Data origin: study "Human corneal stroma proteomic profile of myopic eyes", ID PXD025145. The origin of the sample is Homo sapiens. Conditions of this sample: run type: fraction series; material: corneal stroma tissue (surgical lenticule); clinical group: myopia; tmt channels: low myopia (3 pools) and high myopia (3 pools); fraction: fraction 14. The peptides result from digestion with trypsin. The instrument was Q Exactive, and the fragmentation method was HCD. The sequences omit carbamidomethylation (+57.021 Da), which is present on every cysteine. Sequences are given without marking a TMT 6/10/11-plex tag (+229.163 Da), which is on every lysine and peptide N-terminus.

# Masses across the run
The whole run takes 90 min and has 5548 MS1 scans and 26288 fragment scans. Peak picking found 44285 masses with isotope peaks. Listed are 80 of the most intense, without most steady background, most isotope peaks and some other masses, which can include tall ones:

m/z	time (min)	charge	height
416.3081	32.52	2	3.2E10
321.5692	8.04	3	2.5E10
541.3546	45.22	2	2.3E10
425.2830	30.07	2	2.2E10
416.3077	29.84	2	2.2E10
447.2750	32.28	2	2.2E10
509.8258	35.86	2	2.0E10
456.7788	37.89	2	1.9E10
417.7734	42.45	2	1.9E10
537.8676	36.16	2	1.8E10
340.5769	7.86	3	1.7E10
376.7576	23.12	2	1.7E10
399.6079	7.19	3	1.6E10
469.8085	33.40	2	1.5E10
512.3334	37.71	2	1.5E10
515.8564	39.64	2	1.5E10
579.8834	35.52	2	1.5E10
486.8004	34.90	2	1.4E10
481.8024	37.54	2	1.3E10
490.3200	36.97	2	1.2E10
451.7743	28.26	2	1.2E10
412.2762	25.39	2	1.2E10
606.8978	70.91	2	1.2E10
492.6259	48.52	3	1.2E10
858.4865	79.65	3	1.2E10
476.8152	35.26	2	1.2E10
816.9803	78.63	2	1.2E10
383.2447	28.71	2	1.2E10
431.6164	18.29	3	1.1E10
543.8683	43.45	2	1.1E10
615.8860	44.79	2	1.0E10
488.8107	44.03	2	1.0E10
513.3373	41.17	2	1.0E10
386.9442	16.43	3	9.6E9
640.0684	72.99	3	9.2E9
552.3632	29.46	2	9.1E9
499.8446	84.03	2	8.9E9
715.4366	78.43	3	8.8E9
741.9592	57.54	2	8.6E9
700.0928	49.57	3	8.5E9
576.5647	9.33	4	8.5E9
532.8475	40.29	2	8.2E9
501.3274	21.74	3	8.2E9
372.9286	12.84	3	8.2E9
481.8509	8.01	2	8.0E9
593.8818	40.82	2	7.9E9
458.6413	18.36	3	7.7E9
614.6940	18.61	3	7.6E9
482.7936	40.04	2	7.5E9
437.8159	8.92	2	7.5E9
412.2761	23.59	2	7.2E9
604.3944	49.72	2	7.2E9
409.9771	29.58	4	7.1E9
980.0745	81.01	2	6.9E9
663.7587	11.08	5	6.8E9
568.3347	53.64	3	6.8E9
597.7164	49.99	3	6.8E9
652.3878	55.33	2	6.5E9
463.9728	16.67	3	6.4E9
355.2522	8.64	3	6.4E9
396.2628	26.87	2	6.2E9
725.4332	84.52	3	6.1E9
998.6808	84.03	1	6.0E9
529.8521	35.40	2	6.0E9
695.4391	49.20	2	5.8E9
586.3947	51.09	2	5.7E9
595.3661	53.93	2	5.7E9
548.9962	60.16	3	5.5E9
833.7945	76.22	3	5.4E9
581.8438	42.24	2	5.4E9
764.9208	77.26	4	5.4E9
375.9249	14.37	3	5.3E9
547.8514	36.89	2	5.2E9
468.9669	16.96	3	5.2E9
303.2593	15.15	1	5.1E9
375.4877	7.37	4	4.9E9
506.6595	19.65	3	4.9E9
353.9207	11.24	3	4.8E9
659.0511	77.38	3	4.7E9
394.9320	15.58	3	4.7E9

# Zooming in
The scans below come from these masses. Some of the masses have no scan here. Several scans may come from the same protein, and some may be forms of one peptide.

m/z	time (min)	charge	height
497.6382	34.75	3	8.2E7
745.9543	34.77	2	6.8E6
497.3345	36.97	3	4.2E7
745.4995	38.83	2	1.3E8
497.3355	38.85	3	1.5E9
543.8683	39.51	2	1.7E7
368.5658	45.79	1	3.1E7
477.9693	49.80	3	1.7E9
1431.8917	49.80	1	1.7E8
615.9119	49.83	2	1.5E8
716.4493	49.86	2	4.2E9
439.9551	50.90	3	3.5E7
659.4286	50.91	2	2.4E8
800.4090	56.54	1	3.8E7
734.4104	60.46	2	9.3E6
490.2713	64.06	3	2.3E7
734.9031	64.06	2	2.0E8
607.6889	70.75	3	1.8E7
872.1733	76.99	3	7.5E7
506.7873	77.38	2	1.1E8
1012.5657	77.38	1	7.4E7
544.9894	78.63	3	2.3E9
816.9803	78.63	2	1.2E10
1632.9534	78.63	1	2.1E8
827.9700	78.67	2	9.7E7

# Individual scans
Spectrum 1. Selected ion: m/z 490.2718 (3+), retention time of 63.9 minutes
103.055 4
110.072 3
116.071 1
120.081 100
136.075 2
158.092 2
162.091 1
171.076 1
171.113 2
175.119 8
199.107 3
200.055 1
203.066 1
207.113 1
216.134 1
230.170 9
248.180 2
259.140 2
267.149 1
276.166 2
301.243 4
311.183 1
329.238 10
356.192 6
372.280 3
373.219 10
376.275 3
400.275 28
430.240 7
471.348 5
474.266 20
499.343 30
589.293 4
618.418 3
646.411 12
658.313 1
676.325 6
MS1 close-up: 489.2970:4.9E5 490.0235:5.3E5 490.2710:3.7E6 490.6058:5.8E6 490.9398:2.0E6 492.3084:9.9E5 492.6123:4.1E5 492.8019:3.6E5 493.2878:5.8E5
Suggested sequence: VAVFFSN(deam)TPTR
ID confidence: 99%
Alternative assignments: none
Peak identities: 175.12 y1+, 276.17 y2+, 373.22 y3+, 474.27 y4+, 589.29 y5+, 676.33 y6+, 329.24 b1+, 400.28 b2+, 499.34 b3+, 646.41 b4+, 158.09 y1-NH3+, 259.14 y2-NH3+, 356.19 y3-NH3+, 658.31 y6-H2O+, 301.24 a1+, 372.28 a2+, 471.35 a3+, 618.42 a4+, 171.11 internal-AV, 199.11 internal-TP, 203.07 internal-SN(deam), 120.08 F immonium, 230.17 intact tag

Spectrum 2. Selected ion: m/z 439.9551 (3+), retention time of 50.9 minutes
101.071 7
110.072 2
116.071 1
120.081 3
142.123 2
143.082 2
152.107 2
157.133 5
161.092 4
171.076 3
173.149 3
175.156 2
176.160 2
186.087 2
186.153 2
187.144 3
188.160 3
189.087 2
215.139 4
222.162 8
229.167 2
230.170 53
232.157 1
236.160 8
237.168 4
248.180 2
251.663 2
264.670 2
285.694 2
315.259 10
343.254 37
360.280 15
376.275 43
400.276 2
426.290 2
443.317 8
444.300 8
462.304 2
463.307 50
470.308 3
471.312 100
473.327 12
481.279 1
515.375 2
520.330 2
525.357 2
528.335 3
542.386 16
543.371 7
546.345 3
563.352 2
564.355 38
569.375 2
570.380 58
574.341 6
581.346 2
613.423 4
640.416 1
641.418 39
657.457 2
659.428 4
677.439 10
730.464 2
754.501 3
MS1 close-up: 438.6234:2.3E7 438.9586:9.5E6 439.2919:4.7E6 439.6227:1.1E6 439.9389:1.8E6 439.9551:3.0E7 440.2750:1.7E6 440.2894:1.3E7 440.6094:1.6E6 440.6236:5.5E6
Suggested sequence: LQVALTSK
ID confidence: 99%
Alternative assignments: none
Peak identities: 376.28 y1+, 463.31 y2+, 232.16 y2++, 564.36 y3+, 677.44 y4+, 343.25 b1+, 471.31 b2+, 570.38 b3+, 641.42 b4+, 754.50 b5+, 546.35 y3-H2O+, 659.43 y4-H2O+, 730.46 y5-H2O+, 315.26 a1+, 443.32 a2+, 542.39 a3+, 613.42 a4+, 161.09 internal-TS-CO, 171.08 internal-TS-H2O, 187.14 internal-LT-CO, 189.09 internal-TS, 215.14 internal-LT, 101.07 Q immonium, 230.17 intact tag

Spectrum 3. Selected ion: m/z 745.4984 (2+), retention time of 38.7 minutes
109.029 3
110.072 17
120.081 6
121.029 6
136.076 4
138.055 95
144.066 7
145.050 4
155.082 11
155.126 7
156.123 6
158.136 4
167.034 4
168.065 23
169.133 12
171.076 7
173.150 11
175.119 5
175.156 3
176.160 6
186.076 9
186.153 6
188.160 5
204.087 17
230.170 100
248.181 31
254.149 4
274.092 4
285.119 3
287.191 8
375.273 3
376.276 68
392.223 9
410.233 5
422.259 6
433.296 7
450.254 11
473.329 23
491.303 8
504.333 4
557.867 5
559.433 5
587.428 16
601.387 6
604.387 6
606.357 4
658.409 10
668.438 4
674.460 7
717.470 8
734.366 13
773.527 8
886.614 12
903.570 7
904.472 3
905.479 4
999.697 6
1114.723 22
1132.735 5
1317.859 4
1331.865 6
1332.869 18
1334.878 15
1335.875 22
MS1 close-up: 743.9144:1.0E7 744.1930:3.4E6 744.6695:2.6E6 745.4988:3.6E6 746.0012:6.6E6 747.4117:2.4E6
Suggested sequence: KSVLLDK
ID confidence: 99%
Alternative assignments: none
Peak identities: 376.28 y1+, 491.30 y2+, 604.39 y3+, 717.47 y4+, 903.57 y6+, 587.43 b1+, 674.46 b2+, 773.53 b3+, 886.61 b4+, 999.70 b5+, 1114.72 b6+, 557.87 b6++, 559.43 a1+, 230.17 intact tag

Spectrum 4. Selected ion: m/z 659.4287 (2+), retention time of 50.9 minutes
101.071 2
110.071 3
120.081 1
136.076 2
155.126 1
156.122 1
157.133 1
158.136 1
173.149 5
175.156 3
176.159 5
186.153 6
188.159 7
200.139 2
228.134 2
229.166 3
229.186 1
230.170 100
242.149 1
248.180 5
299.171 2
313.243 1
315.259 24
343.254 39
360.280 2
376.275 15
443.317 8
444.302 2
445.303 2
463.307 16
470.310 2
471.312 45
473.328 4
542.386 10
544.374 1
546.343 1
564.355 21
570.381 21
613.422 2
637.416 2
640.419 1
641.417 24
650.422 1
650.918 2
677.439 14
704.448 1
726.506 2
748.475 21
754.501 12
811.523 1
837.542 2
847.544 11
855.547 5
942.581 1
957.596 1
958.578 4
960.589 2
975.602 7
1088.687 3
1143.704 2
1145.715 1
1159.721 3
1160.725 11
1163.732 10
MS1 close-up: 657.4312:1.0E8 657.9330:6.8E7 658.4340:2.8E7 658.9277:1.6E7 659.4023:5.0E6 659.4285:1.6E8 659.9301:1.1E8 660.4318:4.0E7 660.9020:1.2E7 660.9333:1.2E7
Same neutral mass as scan 2, at another charge and at about the same time. Shared peaks include scan 2's b2+, b3+, b4+, b5+, y1+, y2+, y3+ and y4+.
Suggested sequence: LQVALTSK
ID confidence: 99%
Alternative assignments: none
Peak identities: 376.28 y1+, 463.31 y2+, 564.36 y3+, 677.44 y4+, 748.48 y5+, 847.54 y6+, 975.60 y7+, 343.25 b1+, 471.31 b2+, 570.38 b3+, 641.42 b4+, 754.50 b5+, 855.55 b6+, 942.58 b7+, 546.34 y3-H2O+, 957.60 y7-H2O+, 958.58 y7-NH3+, 837.54 b6-H2O+, 315.26 a1+, 443.32 a2+, 542.39 a3+, 613.42 a4+, 726.51 a5+, 650.42 parent-H2O++, 650.92 parent-NH3++, 200.14 internal-QV-CO, 228.13 internal-QV, 299.17 internal-QVA, 101.07 Q immonium, 230.17 intact tag

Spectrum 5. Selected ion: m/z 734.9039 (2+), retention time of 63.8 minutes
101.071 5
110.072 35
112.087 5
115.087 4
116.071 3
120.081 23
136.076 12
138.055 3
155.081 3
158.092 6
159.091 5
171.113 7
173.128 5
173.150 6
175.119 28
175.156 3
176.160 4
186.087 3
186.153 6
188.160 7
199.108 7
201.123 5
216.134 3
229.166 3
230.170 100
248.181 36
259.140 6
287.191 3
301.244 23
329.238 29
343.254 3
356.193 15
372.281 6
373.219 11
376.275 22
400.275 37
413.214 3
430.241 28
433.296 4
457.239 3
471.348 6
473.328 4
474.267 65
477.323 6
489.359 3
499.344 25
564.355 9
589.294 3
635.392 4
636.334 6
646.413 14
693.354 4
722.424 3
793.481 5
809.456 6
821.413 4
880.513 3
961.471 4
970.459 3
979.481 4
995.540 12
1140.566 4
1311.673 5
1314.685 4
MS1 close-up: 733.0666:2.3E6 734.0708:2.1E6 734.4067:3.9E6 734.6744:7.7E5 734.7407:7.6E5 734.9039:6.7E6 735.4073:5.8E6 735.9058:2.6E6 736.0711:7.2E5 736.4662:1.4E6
The same neutral mass as scan 1, in a different charge state and at about the same time. Recurring here: scan 1's b1+, b2+, b3+, b4+, y1+, y3+, y4+ and y5+.
Suggested sequence: VAVFFSN(deam)TPTR
ID confidence: 99%
Alternative assignments: none
Peak identities: 175.12 y1+, 373.22 y3+, 474.27 y4+, 589.29 y5+, 970.46 y8+, 1140.57 y10+, 329.24 b1+, 400.28 b2+, 499.34 b3+, 646.41 b4+, 793.48 b5+, 880.51 b6+, 995.54 b7+, 158.09 y1-NH3+, 259.14 y2-NH3+, 356.19 y3-NH3+, 457.24 y4-NH3+, 301.24 a1+, 372.28 a2+, 471.35 a3+, 171.11 internal-AV, 199.11 internal-TP, 112.09 R-NH3 immonium, 120.08 F immonium, 230.17 intact tag

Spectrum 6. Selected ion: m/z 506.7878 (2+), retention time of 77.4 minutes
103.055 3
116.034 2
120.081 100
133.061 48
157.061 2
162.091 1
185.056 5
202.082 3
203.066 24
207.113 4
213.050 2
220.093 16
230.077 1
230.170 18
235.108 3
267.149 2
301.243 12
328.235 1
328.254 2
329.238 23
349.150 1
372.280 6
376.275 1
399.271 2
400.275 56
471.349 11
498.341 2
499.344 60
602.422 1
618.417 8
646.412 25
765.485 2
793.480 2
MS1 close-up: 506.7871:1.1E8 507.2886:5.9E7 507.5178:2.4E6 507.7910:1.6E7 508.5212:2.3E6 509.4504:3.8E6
Against scan 5, the neutral mass is about 456.23 Da lighter. The peaks in common include that scan's b1+, b2+, b3+, b4+ and b5+. Shifted by that mass: that scan's y5+ to 133.06 (y1+ here).
Suggested sequence: VAVFFSN
ID confidence: 99%
Alternative assignments: none
Peak identities: 133.06 y1+, 220.09 y2+, 329.24 b1+, 400.28 b2+, 499.34 b3+, 646.41 b4+, 793.48 b5+, 116.03 y1-NH3+, 202.08 y2-H2O+, 203.07 y2-NH3+, 349.15 y3-H2O+, 301.24 a1+, 372.28 a2+, 471.35 a3+, 618.42 a4+, 765.49 a5+, 207.11 internal-FS-CO, 235.11 internal-FS, 120.08 F immonium, 230.17 intact tag

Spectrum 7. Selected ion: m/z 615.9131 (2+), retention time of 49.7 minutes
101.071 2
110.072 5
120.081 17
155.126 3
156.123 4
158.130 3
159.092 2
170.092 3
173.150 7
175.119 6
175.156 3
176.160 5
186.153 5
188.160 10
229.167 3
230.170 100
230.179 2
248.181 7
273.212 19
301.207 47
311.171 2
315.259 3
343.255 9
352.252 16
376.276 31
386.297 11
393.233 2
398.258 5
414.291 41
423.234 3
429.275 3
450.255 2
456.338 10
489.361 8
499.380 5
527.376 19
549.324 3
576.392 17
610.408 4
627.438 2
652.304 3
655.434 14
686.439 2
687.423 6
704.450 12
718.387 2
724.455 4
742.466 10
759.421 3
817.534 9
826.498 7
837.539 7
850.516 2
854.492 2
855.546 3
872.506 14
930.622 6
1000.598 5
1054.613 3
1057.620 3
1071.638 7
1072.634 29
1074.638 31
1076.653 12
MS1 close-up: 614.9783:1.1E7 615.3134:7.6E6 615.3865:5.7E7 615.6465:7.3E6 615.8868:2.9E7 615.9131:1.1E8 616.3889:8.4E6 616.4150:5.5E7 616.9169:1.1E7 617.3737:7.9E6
Suggested sequence: ALIQSIK
ID confidence: 99%
Alternative assignments: none
Peak identities: 376.28 y1+, 489.36 y2+, 576.39 y3+, 704.45 y4+, 817.53 y5+, 930.62 y6+, 301.21 b1+, 414.29 b2+, 527.38 b3+, 655.43 b4+, 742.47 b5+, 855.55 b6+, 686.44 y4-H2O+, 687.42 y4-NH3+, 724.46 b5-H2O+, 837.54 b6-H2O+, 273.21 a1+, 386.30 a2+, 499.38 a3+, 627.44 a4+, 101.07 Q immonium, 230.17 intact tag

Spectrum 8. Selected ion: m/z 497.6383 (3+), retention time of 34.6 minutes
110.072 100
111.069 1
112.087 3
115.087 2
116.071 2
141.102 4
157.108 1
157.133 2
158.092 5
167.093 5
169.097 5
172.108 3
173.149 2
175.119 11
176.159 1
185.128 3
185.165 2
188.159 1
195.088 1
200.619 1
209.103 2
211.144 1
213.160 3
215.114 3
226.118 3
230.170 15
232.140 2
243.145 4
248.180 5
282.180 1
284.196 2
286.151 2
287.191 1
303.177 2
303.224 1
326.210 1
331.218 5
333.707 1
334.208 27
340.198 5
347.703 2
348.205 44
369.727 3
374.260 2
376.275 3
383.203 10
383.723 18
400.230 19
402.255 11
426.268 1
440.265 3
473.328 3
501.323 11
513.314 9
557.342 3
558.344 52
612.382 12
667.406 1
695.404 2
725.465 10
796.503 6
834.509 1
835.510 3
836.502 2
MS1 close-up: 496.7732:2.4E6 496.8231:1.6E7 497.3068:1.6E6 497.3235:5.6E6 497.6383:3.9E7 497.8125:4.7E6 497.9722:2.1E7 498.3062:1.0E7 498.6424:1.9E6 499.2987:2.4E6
Suggested sequence: TAVGHALVLPAGR
ID confidence: 99%
Alternative assignments: none
Peak identities: 175.12 y1+, 232.14 y2+, 303.18 y3+, 400.23 y4+, 200.62 y4++, 513.31 y5+, 612.38 y6+, 725.47 y7+, 796.50 y8+, 331.22 b1+, 402.26 b2+, 501.32 b3+, 558.34 b4+, 695.40 b5+, 348.21 b5++, 383.72 b6++, 440.27 b7++, 157.11 y1-H2O+, 158.09 y1-NH3+, 215.11 y2-NH3+, 286.15 y3-NH3+, 383.20 y4-NH3+, 303.22 a1+, 374.26 a2+, 473.33 a3+, 667.41 a5+, 141.10 internal-PA-CO, 157.13 internal-AL-CO, 167.09 internal-GH-CO, 169.10 internal-PA, 185.13 internal-AL, 185.17 internal-LV-CO, 195.09 internal-GH, 209.10 internal-HA, 211.14 internal-LP, 213.16 internal-LV, 226.12 internal-PAG, 282.18 internal-LPA, 284.20 internal-ALV, 110.07 H immonium, 112.09 R-NH3 immonium, 230.17 intact tag

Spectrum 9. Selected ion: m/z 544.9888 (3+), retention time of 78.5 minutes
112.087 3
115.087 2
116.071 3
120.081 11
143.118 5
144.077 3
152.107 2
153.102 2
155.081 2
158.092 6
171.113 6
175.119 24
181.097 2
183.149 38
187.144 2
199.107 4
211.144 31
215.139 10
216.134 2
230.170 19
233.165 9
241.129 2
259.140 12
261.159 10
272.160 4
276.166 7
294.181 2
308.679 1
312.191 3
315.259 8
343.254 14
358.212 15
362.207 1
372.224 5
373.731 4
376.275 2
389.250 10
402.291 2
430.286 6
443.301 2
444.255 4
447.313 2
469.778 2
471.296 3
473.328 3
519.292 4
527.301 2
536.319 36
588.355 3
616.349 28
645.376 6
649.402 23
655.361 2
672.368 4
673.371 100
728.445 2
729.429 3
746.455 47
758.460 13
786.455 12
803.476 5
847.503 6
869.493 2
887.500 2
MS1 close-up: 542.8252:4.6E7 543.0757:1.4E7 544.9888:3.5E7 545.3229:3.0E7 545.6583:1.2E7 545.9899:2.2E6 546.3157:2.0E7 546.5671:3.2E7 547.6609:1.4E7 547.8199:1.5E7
Suggested sequence: LSDAGITPLFLTR
ID confidence: 99%
Alternative assignments: none
Peak identities: 175.12 y1+, 276.17 y2+, 389.25 y3+, 536.32 y4+, 649.40 y5+, 746.46 y6+, 373.73 y6++, 847.50 y7+, 343.25 b1+, 430.29 b2+, 616.35 b4+, 673.37 b5+, 786.46 b6+, 887.50 b7+, 158.09 y1-NH3+, 259.14 y2-NH3+, 372.22 y3-NH3+, 519.29 y4-NH3+, 728.45 y6-H2O+, 729.43 y6-NH3+, 527.30 b3-H2O+, 655.36 b5-H2O+, 869.49 b7-H2O+, 315.26 a1+, 402.29 a2+, 588.36 a4+, 645.38 a5+, 758.46 a6+, 143.12 internal-GI-CO, 171.11 internal-GI, 181.10 internal-TP-H2O, 183.15 internal-PL-CO, 187.14 internal-IT-CO, 199.11 internal-TP, 211.14 internal-PL, 215.14 internal-IT, 233.17 internal-LF-CO, 261.16 internal-LF, 272.16 internal-GIT, 294.18 internal-ITP-H2O, 312.19 internal-ITP, 358.21 internal-PLF, 362.21 internal-FLT, 471.30 internal-PLFL, 112.09 R-NH3 immonium, 120.08 F immonium, 230.17 intact tag

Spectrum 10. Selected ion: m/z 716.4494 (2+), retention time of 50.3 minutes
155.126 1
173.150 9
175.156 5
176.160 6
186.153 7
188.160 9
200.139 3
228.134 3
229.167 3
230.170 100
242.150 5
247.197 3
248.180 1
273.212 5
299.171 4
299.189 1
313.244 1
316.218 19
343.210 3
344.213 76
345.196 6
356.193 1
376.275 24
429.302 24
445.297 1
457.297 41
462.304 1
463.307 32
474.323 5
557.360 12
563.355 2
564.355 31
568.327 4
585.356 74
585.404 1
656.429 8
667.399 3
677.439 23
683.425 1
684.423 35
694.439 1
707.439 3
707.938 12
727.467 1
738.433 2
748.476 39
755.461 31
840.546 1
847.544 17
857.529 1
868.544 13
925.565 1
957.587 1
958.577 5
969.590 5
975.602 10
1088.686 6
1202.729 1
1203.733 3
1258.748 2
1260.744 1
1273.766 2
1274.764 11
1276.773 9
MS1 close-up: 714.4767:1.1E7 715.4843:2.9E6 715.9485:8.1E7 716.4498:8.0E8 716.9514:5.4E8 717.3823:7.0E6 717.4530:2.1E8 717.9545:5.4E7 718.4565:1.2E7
Against scan 2, this peptide measures about 114.04 Da heavier. Shared peaks include scan 2's y1+, y2+, y3+ and y4+. Moved by the same mass: that scan's b1+ to 457.30 (b2+ here), b2+ to 585.36 (b3+ here), b3+ to 684.42 (b4+ here), b4+ to 755.46 (b5+ here), b5+ to 868.54 (b6+ here).
Suggested sequence: NLQVALTSK
ID confidence: 99%
Alternative assignments: none
Peak identities: 376.28 y1+, 463.31 y2+, 564.36 y3+, 677.44 y4+, 748.48 y5+, 847.54 y6+, 975.60 y7+, 1088.69 y8+, 344.21 b1+, 457.30 b2+, 585.36 b3+, 684.42 b4+, 755.46 b5+, 868.54 b6+, 969.59 b7+, 445.30 y2-H2O+, 957.59 y7-H2O+, 958.58 y7-NH3+, 568.33 b3-NH3+, 667.40 b4-NH3+, 738.43 b5-NH3+, 316.22 a1+, 429.30 a2+, 557.36 a3+, 656.43 a4+, 727.47 a5+, 840.55 a6+, 707.44 parent-H2O++, 707.94 parent-NH3++, 200.14 internal-QV-CO, 228.13 internal-QV, 242.15 internal-LQ, 299.17 internal-QVA, 230.17 intact tag

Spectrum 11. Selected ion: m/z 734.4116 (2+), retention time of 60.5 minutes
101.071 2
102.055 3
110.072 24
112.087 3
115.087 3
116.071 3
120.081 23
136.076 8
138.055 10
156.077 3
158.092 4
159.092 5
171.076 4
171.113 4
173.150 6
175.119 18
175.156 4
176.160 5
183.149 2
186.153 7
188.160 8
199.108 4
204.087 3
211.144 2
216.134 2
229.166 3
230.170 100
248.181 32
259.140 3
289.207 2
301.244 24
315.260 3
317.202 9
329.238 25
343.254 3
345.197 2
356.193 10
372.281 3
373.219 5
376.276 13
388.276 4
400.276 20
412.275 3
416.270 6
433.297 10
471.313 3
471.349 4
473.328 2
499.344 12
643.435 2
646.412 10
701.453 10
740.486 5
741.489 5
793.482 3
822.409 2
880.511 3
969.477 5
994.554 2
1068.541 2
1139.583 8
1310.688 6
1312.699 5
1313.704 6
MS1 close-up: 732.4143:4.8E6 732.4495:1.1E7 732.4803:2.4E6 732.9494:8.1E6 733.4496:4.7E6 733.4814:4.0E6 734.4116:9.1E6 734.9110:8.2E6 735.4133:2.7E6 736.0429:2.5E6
Compared with scan 5, this peptide measures about 0.98 Da lighter. Shared peaks include scan 5's b1+, b2+, b3+, b4+, b5+, b6+, y1+ and y3+. Shifted by that mass: that scan's b7+ to 994.55, y8+ to 969.48, y10+ to 1139.58.
Suggested sequence: VAVFFSNTPTR
ID confidence: 99%
Alternative assignments: none
Peak identities: 175.12 y1+, 373.22 y3+, 822.41 y7+, 969.48 y8+, 1068.54 y9+, 1139.58 y10+, 329.24 b1+, 400.28 b2+, 499.34 b3+, 646.41 b4+, 793.48 b5+, 880.51 b6+, 994.55 b7+, 158.09 y1-NH3+, 259.14 y2-NH3+, 356.19 y3-NH3+, 301.24 a1+, 372.28 a2+, 471.35 a3+, 112.09 R-NH3 immonium, 120.08 F immonium, 230.17 intact tag

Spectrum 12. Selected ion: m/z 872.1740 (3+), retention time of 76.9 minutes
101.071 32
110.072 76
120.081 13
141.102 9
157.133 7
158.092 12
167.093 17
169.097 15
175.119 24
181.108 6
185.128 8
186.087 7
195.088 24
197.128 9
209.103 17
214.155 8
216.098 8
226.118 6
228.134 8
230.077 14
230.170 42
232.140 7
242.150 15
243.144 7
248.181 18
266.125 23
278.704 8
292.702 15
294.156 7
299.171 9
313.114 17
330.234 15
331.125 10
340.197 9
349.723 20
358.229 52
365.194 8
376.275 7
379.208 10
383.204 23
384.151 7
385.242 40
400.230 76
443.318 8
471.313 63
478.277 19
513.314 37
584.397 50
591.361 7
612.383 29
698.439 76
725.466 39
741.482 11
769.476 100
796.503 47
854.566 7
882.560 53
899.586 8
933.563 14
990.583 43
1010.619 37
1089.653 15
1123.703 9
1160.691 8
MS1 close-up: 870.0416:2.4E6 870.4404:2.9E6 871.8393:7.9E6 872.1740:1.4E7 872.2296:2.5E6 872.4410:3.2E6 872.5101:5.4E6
Suggested sequence: QLINALQIN(deam)NTAVGHALVLPAGR as its M+1 isotope
ID confidence: 45%
Alternative assignments: QLINALQINN(deam)TAVGHALVLPAGR as its M+1 isotope (prob. 40%)
Peak identities for the leading candidate: 175.12 y1+, 232.14 y2+, 400.23 y4+, 513.31 y5+, 612.38 y6+, 725.47 y7+, 796.50 y8+, 933.56 y9+, 990.58 y10+, 1089.65 y11+, 1160.69 y12+, 358.23 b1+, 471.31 b2+, 584.40 b3+, 698.44 b4+, 769.48 b5+, 882.56 b6+, 1010.62 b7+, 1123.70 b8+, 158.09 y1-NH3+, 383.20 y4-NH3+, 330.23 a1+, 443.32 a2+, 741.48 a5+, 854.57 a6+, 141.10 internal-PA-CO, 157.13 internal-AL-CO, 167.09 internal-GH-CO, 169.10 internal-PA, 181.11 internal-HA-CO, 185.13 internal-AL, 186.09 internal-NA, 195.09 internal-GH, 209.10 internal-HA, 214.16 internal-LQ-CO, 216.10 internal-NT, 226.12 internal-PAG, 228.13 internal-IN, 230.08 internal-N(deam)N, 242.15 internal-LQ, 266.13 internal-GHA, 294.16 internal-VGH, 299.17 internal-INA, 313.11 internal-N(deam)NT-H2O, 331.13 internal-N(deam)NT, 365.19 internal-AVGH, 379.21 internal-GHAL, 101.07 Q immonium, 110.07 H immonium, 230.17 intact tag

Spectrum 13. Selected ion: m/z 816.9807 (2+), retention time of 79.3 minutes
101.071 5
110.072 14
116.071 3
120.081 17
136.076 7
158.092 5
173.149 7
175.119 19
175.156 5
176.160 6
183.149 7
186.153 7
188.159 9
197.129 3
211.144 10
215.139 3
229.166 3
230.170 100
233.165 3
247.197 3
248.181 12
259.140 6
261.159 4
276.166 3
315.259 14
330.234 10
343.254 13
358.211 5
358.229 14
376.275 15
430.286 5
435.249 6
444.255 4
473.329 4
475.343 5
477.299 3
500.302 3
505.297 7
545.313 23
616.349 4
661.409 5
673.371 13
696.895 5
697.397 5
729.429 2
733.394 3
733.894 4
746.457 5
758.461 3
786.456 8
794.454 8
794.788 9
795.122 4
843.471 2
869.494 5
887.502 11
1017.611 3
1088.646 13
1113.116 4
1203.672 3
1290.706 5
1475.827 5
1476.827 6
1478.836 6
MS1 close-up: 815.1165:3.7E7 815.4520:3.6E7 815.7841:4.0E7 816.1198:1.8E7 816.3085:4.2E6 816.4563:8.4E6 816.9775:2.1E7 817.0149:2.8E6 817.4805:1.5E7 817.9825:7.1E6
The same neutral mass as scan 9, at another charge. Shared peaks include that scan's b2+, b4+, b5+, b6+, b7+, y1+, y2+ and y6+.
Suggested sequence: LSDAGITPLFLTR
ID confidence: 99%
Alternative assignments: none
Peak identities: 175.12 y1+, 276.17 y2+, 746.46 y6+, 1017.61 y9+, 1088.65 y10+, 1203.67 y11+, 1290.71 y12+, 343.25 b1+, 430.29 b2+, 545.31 b3+, 616.35 b4+, 673.37 b5+, 786.46 b6+, 887.50 b7+, 158.09 y1-NH3+, 259.14 y2-NH3+, 729.43 y6-NH3+, 500.30 y9-H2O++, 869.49 b7-H2O+, 315.26 a1+, 758.46 a6+, 358.21 internal-PLF, 120.08 F immonium, 230.17 intact tag

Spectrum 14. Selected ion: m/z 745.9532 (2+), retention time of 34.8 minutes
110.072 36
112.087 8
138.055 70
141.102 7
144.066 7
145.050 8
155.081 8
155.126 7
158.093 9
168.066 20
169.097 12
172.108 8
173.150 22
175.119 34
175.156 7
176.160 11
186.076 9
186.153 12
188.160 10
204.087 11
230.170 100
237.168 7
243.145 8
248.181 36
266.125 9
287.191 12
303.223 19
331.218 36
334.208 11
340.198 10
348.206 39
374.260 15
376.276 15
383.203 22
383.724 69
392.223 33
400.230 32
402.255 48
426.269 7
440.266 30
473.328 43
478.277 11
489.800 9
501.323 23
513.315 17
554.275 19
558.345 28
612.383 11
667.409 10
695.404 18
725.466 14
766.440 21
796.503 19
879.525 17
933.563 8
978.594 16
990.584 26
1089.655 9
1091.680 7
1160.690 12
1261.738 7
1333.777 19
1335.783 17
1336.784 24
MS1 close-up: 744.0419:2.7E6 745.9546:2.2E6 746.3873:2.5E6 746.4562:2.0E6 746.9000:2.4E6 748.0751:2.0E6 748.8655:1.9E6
Same neutral mass as scan 8, at another charge and at about the same time. Shared peaks include scan 8's b6++, b7++, y1+, y4+, y5+, y6+, y7+ and y8+.
Suggested sequence: TAVGHALVLPAGR
ID confidence: 99%
Alternative assignments: none
Peak identities: 175.12 y1+, 400.23 y4+, 513.32 y5+, 612.38 y6+, 725.47 y7+, 796.50 y8+, 933.56 y9+, 990.58 y10+, 1089.66 y11+, 1160.69 y12+, 331.22 b1+, 402.26 b2+, 501.32 b3+, 558.35 b4+, 695.40 b5+, 766.44 b6+, 383.72 b6++, 879.53 b7+, 440.27 b7++, 978.59 b8+, 489.80 b8++, 1091.68 b9+, 158.09 y1-NH3+, 383.20 y4-NH3+, 303.22 a1+, 374.26 a2+, 473.33 a3+, 667.41 a5+, 141.10 internal-PA-CO, 169.10 internal-PA, 266.13 internal-GHA, 110.07 H immonium, 112.09 R-NH3 immonium, 230.17 intact tag

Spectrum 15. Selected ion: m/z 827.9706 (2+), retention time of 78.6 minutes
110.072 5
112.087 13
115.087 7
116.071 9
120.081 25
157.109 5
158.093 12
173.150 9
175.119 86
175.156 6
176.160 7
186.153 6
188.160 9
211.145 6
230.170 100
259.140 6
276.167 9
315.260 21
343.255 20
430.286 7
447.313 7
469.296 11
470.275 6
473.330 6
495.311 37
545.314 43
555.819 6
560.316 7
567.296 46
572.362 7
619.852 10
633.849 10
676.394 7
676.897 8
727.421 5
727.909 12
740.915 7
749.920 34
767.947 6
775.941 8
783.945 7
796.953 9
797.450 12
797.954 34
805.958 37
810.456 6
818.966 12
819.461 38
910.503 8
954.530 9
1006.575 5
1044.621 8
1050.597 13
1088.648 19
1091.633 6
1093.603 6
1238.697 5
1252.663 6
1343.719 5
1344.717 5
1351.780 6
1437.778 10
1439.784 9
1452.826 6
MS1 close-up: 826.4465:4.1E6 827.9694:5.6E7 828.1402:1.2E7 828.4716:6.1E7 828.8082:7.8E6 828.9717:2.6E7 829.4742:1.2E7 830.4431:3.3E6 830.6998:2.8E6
Suggested sequence: LSDAGITPLFLTR plus a sodium ion in place of a proton (+21.982 Da), site not determined
ID confidence: 40%
Alternative assignments: none
Peak identities: 175.12 y1+, 276.17 y2+, 1088.65 y10+, 343.26 b1+, 430.29 b2+, 567.30 b3+, 157.11 y1-H2O+, 158.09 y1-NH3+, 259.14 y2-NH3+, 315.26 a1+, 818.97 parent-H2O++, 819.46 parent-NH3++, 112.09 R-NH3 immonium, 120.08 F immonium, 230.17 intact tag

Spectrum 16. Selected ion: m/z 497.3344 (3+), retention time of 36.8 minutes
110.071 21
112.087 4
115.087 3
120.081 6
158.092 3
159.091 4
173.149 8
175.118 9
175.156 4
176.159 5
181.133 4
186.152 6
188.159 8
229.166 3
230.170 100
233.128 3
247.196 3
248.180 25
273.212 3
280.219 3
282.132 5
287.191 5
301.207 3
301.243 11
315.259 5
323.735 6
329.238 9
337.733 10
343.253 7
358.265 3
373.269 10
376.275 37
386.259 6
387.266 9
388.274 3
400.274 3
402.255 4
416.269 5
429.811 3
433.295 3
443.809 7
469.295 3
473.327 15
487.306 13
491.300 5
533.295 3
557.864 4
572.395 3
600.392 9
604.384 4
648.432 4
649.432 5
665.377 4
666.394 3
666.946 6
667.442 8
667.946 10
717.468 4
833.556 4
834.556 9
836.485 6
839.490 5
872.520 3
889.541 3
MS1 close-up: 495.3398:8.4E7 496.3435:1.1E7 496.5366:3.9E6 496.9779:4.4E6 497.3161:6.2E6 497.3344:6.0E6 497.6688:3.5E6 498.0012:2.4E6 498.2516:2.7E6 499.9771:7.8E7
The same neutral mass as scan 3, in a different charge state, but 2 min earlier. Recurring here: scan 3's b6++, y1+, y2+, y3+ and y4+.
Suggested sequence: KSVLLDK
ID confidence: 98%
Alternative assignments: none
Peak identities: 376.28 y1+, 491.30 y2+, 604.38 y3+, 717.47 y4+, 337.73 b2++, 387.27 b3++, 443.81 b4++, 557.86 b6++, 358.27 y1-H2O+, 230.17 intact tag

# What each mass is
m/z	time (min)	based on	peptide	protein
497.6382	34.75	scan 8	TAVGHALVLPAGR	COL6A3
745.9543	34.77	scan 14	TAVGHALVLPAGR	COL6A3
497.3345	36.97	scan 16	KSVLLDK	COL6A3
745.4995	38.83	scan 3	KSVLLDK	COL6A3
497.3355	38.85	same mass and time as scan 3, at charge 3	KSVLLDK	COL6A3
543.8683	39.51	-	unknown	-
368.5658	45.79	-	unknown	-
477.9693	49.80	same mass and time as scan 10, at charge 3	NLQVALTSK	COL6A3
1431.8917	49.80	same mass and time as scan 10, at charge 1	NLQVALTSK	COL6A3
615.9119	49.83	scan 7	ALIQSIK	COL6A3 (or a close relative)
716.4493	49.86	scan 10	NLQVALTSK	COL6A3
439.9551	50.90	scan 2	LQVALTSK	COL6A3
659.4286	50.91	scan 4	LQVALTSK	COL6A3
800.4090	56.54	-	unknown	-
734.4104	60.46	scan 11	VAVFFSNTPTR	COL6A3
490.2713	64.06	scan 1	VAVFFSN(deam)TPTR	COL6A3
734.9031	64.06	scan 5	VAVFFSN(deam)TPTR	COL6A3
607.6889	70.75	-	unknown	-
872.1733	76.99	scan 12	QLINALQIN(deam)NTAVGHALVLPAGR as its M+1 isotope (uncertain)	COL6A3
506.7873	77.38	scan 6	VAVFFSN	COL6A3 (or a close relative)
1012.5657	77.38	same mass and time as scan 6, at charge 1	VAVFFSN	COL6A3 (or a close relative)
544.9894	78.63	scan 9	LSDAGITPLFLTR	COL6A3
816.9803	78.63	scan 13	LSDAGITPLFLTR	COL6A3
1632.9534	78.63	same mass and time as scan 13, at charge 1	LSDAGITPLFLTR	COL6A3
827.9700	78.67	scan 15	LSDAGITPLFLTR plus a sodium ion in place of a proton (+21.982 Da), site not determined (only a guess)	COL6A3, if the peptide is right

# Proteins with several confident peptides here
- Scans 1, 2, 3, 4, 5, 6, 7, 8, 9, 10, 11, 12, 13, 14 and 16: 9 peptides of Collagen alpha-3(VI) chain (COL6A3, P12111). These scans cover residues 2378-2384, 2466-2472, 2475-2483, 2511-2521, 2533-2545 and 2550-2572 of its 3177 residues. 2 of the peptides could also come from a close relative. Scan 15 may belong here too.